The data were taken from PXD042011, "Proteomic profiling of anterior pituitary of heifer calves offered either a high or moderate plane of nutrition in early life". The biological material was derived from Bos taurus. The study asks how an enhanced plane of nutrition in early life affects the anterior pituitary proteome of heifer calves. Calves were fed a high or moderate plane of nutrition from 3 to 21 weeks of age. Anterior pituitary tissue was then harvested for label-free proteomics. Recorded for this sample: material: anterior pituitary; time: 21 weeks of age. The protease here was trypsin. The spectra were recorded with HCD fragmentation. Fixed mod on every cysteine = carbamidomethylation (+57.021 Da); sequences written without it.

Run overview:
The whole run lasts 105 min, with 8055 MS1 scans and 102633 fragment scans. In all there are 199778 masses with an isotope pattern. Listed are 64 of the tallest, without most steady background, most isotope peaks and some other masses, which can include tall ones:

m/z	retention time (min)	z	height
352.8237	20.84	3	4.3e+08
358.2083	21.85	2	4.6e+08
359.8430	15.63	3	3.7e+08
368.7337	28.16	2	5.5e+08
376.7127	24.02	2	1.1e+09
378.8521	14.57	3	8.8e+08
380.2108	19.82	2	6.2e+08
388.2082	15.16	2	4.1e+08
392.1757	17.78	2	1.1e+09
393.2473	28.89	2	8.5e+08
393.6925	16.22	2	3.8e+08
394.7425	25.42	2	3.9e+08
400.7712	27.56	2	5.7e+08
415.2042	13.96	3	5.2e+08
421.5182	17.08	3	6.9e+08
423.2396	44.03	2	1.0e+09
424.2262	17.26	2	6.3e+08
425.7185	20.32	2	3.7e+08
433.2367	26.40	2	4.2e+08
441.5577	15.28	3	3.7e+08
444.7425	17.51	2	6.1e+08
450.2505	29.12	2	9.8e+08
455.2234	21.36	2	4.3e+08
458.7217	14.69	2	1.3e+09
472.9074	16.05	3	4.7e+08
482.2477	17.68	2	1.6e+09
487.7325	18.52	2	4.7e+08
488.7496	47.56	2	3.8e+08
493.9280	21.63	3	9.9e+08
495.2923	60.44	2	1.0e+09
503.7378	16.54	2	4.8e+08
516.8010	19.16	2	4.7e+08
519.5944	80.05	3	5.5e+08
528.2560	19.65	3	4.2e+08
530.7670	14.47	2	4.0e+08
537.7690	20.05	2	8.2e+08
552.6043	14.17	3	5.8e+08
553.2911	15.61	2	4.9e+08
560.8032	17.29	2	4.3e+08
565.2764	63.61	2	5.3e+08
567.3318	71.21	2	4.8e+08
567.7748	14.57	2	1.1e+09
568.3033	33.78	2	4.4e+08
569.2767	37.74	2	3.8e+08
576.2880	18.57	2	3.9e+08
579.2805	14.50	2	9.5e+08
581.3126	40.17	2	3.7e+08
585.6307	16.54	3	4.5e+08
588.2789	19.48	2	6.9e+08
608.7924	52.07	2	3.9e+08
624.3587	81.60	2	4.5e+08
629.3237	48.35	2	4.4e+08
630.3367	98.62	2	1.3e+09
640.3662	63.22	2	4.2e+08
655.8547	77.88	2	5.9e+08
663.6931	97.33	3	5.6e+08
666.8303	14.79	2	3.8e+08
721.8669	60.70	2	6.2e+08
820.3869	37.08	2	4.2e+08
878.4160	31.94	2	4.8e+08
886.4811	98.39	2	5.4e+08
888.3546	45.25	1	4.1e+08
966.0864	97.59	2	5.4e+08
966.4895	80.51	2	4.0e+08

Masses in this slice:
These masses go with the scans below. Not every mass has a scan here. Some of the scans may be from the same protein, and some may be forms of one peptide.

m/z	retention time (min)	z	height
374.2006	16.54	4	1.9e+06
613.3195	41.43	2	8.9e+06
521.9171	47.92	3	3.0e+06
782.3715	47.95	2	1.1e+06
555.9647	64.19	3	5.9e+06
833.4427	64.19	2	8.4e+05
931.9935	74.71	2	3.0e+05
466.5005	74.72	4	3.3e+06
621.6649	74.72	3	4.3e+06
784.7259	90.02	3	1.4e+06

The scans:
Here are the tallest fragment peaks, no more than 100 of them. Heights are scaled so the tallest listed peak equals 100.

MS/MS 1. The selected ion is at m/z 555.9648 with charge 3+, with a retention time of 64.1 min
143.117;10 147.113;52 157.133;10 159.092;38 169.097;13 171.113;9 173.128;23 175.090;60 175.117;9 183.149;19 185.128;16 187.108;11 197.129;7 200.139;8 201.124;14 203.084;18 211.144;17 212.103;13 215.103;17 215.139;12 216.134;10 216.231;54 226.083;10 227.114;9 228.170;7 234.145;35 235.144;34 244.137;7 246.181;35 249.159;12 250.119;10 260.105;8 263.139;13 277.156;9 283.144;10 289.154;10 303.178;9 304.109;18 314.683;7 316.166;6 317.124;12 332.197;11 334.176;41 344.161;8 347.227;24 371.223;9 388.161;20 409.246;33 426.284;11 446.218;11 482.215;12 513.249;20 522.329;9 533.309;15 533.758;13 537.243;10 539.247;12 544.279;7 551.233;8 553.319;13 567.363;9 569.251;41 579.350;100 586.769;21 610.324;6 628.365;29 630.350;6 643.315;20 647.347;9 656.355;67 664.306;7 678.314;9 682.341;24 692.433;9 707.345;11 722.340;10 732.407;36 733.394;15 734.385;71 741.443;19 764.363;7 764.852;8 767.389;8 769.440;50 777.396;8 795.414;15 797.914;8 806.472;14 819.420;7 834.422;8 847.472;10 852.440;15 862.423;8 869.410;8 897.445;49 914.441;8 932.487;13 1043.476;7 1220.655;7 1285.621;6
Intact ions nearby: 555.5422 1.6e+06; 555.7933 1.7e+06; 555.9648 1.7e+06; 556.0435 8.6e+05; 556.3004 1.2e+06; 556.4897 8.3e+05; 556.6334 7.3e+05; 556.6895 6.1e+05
Interpretation: AMSRPILYSNWLSK
Probability: 0.99
Source protein: Cytoplasmic dynein 1 heavy chain 1 (DYNC1H1, E1BDX8)
Peak labels:
147.113 y1
159.092 immonium W
175.090 a2
203.084 b2
215.103 b4-NH3 2+
216.134 y2-H2O
234.145 y2
347.227 y3
388.161 int SNW
446.218 b4
533.309 y4
647.347 y5
656.355 b6
732.407 y12 2+
734.385 y6
741.443 a7
769.440 b7
797.914 y13 2+
897.445 y7
932.487 b8
1220.655 y10

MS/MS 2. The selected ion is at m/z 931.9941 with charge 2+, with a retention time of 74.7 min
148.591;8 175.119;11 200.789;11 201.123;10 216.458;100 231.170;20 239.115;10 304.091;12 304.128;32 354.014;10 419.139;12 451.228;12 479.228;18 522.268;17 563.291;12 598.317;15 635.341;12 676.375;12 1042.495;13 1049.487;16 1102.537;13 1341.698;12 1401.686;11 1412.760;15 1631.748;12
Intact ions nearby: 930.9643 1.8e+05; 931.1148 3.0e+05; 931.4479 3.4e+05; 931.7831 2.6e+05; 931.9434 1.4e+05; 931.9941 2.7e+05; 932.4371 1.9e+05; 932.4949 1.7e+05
Interpretation: ALEHALTLEHIMDLTR
Probability: 0.90
Source protein: Cytoplasmic dynein 1 heavy chain 1 (DYNC1H1, E1BDX8)
Peak labels:
175.119 y1
451.228 b4
522.268 b5
635.341 b6
1341.698 y11
1412.760 y12

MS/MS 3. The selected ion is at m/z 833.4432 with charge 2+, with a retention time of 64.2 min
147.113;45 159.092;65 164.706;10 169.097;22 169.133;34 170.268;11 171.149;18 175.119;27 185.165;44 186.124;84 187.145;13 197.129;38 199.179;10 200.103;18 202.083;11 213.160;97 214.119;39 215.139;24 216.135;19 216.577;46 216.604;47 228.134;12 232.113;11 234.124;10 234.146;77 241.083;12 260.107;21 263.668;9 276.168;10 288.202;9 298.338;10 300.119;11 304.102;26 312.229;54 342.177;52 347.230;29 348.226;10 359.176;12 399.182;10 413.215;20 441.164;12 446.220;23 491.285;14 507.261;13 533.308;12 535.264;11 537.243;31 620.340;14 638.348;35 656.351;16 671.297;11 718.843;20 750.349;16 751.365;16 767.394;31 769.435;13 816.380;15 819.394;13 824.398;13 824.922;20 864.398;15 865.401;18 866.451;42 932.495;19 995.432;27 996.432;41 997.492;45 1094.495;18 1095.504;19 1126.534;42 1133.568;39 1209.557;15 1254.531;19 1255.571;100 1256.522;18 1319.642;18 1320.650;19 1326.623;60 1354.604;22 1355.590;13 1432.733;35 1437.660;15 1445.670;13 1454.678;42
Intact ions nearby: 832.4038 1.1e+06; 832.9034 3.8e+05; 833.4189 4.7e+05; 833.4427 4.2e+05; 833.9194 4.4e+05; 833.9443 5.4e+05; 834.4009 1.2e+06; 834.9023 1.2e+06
The same neutral mass as scan 1, at another charge and at about the same time. Recurring here: that scan's b4, b6, b7, b8, y1, y2, y3 and y4.
Interpretation: AMSRPILYSNWLSK
Probability: 0.99
Source protein: Cytoplasmic dynein 1 heavy chain 1 (DYNC1H1, E1BDX8)
Peak labels:
147.113 y1
159.092 immonium W
216.135 y2-H2O
234.146 y2
347.230 y3
446.220 b4
533.308 y4
638.348 b6-H2O
656.351 b6
769.435 b7
824.922 precursor-NH3 2+
932.495 b8
1133.568 b10
1319.642 b11
1320.650 b11 isotope
1432.733 b12
Further peaks fit a co-eluting peptide: NVQAEEMVEFSSGLK (2+), giving b2 214.119, b3 342.177, b4 413.215, b6 671.297, y7 767.394, y9 997.492, y10 1126.534, y12 1326.623, y13 1454.678

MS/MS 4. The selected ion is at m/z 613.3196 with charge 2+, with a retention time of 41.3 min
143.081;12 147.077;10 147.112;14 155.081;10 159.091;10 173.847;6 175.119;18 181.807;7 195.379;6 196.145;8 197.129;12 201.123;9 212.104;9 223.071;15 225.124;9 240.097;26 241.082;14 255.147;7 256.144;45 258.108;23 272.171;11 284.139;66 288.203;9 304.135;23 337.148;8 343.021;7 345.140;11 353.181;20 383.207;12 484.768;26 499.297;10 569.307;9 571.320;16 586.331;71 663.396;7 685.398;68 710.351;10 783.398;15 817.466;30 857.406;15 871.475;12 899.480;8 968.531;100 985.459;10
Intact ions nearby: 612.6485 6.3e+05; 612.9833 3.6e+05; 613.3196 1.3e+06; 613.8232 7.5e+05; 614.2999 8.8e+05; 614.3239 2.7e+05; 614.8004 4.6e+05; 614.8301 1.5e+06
Interpretation: EQPWVSVQPR
Probability: 0.99
Source protein: Cytoplasmic dynein 1 heavy chain 1 (DYNC1H1, E1BDX8)
Peak labels:
159.091 immonium W
175.119 y1
240.097 b2-H2O
241.082 b2-NH3
255.147 y2-NH3
256.144 int PW-CO
258.108 b2
272.171 y2
284.139 int PW
337.148 b3-H2O
383.207 y3-NH3
484.768 y8 2+
499.297 y4
569.307 y5-NH3
586.331 y5
685.398 y6
871.475 y7
968.531 y8

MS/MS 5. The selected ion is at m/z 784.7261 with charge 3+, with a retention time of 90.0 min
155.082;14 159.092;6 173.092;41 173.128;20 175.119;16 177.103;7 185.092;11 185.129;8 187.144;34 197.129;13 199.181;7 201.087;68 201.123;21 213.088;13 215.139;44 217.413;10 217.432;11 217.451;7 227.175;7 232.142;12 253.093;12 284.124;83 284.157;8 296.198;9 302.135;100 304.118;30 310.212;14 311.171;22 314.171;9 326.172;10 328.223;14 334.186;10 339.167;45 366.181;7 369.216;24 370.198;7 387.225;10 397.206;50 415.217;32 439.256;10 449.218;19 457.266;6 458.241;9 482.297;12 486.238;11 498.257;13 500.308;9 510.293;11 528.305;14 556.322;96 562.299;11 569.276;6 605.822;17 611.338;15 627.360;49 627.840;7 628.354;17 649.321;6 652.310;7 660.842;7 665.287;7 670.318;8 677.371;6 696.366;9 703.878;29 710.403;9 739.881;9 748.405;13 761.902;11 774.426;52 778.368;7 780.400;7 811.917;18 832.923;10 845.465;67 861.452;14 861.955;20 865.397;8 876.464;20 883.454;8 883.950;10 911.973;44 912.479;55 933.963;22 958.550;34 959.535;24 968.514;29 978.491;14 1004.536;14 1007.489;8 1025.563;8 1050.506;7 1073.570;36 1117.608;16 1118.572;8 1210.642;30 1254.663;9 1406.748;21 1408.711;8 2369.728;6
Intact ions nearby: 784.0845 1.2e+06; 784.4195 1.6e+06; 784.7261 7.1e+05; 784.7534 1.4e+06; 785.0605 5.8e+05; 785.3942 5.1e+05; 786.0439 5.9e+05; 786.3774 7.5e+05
Interpretation: [Gln->pyro-Glu]-QNLFTTWSHHLQQANIQFR
Probability: 0.90
Source protein: Cytoplasmic dynein 1 heavy chain 1 (DYNC1H1, E1BDX8)
Peak labels:
159.092 immonium W
175.119 y1
311.171 a3
339.167 b3
458.241 a4
486.238 b4
569.276 b5-H2O
627.840 y10 2+
670.318 b6-H2O
677.371 y5
696.366 y11 2+
739.881 y12 2+
748.405 y6
832.923 y13 2+
876.464 y7
883.454 y14 2+
883.950 y14 2+ isotope
933.963 y15 2+
1004.536 y8
1007.489 y16 2+
1117.608 y9
1254.663 y10
Further peaks fit a co-eluting peptide: AETLLTVTDPVHDIAFAPNLGR (3+), giving b2 201.087, y2 232.142, b3 302.135, b4 415.217, b5 528.305, y5 556.322, y6 627.360, y7 774.426, y8 845.465, y9 958.550, y10 1073.570, y13 1406.748

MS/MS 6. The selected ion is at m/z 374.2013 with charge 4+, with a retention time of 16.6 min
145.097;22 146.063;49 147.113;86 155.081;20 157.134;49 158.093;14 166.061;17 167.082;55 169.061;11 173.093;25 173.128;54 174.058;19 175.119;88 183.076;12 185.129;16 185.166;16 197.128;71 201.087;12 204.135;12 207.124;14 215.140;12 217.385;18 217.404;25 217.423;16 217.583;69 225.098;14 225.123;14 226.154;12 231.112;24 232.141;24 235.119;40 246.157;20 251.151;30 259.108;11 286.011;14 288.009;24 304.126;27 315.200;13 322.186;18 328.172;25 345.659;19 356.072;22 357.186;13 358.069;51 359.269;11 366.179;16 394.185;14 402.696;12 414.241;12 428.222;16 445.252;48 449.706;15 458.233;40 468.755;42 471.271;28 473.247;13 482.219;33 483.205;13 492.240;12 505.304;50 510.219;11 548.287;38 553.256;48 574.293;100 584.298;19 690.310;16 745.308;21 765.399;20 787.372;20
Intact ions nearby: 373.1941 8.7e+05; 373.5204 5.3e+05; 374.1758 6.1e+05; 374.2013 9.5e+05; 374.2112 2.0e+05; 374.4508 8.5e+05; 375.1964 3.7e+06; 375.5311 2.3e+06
Interpretation: KLHSLQPHACFR
Probability: 0.99
Source protein: Cytoplasmic dynein 1 heavy chain 1 (DYNC1H1, E1BDX8)
Peak labels:
158.093 y1-NH3
175.119 y1
322.186 y2
345.659 y5 2+
394.185 y6 2+
449.706 y7-NH3 2+
471.271 b8 2+
482.219 y3
553.256 y4
690.310 y5
787.372 y6

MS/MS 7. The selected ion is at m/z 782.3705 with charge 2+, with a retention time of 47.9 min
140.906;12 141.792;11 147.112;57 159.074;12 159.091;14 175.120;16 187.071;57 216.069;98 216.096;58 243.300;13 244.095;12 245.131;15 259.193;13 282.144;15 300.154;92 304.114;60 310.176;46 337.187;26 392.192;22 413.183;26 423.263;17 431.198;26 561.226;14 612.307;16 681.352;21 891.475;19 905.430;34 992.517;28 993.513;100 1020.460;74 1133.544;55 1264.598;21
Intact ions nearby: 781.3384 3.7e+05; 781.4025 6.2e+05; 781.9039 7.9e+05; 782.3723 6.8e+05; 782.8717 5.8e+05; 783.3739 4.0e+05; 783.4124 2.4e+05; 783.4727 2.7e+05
Interpretation: EGLMLDSHEELYK
Probability: 0.99
Source protein: Cytoplasmic dynein 1 heavy chain 1 (DYNC1H1, E1BDX8)
Peak labels:
147.112 y1
159.074 a2
187.071 b2
245.131 int LM
282.144 b3-H2O
300.154 b3
310.176 y2
413.183 b4-H2O
423.263 y3
431.198 b4
681.352 y5
905.430 y7
1020.460 y8
1133.544 y9
1264.598 y10

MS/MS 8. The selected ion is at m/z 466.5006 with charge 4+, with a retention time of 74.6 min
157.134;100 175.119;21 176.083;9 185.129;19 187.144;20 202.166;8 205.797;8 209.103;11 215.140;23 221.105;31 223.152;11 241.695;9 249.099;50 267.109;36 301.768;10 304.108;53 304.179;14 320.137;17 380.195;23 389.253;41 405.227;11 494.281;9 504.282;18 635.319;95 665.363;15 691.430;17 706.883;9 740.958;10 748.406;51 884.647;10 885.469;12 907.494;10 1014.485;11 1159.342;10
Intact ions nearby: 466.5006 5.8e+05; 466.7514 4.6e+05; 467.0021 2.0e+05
Interpretation: ALEHALTLEHIMDLTR
Probability: 0.99
Source protein: Cytoplasmic dynein 1 heavy chain 1 (DYNC1H1, E1BDX8)
Peak labels:
157.134 a2
175.119 y1
185.129 b2
187.144 int LT-CO
209.103 int HA
215.140 int LT
249.099 int EH-H2O
267.109 int EH
380.195 int LEH
389.253 y3
504.282 y4
635.319 y5
706.883 y12 2+
748.406 y6
885.469 y7

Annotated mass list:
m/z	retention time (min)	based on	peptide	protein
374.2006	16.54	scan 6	KLHSLQPHACFR	DYNC1H1
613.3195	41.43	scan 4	EQPWVSVQPR	DYNC1H1
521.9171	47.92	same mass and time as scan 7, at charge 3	EGLMLDSHEELYK	DYNC1H1
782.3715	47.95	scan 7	EGLMLDSHEELYK	DYNC1H1
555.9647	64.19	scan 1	AMSRPILYSNWLSK	DYNC1H1
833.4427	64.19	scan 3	AMSRPILYSNWLSK	DYNC1H1
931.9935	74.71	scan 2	ALEHALTLEHIMDLTR	DYNC1H1
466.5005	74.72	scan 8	ALEHALTLEHIMDLTR	DYNC1H1
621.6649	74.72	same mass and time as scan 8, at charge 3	ALEHALTLEHIMDLTR	DYNC1H1
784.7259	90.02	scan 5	[Gln->pyro-Glu]-QNLFTTWSHHLQQANIQFR	DYNC1H1

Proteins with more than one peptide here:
- Scans 1, 2, 3, 4, 5, 6, 7 and 8: 6 peptides of Cytoplasmic dynein 1 heavy chain 1 (DYNC1H1, E1BDX8). These scans cover residues 1373-1382, 2461-2476, 2891-2904, 3065-3077, 3551-3569 and 4137-4148 of its 4671 residues.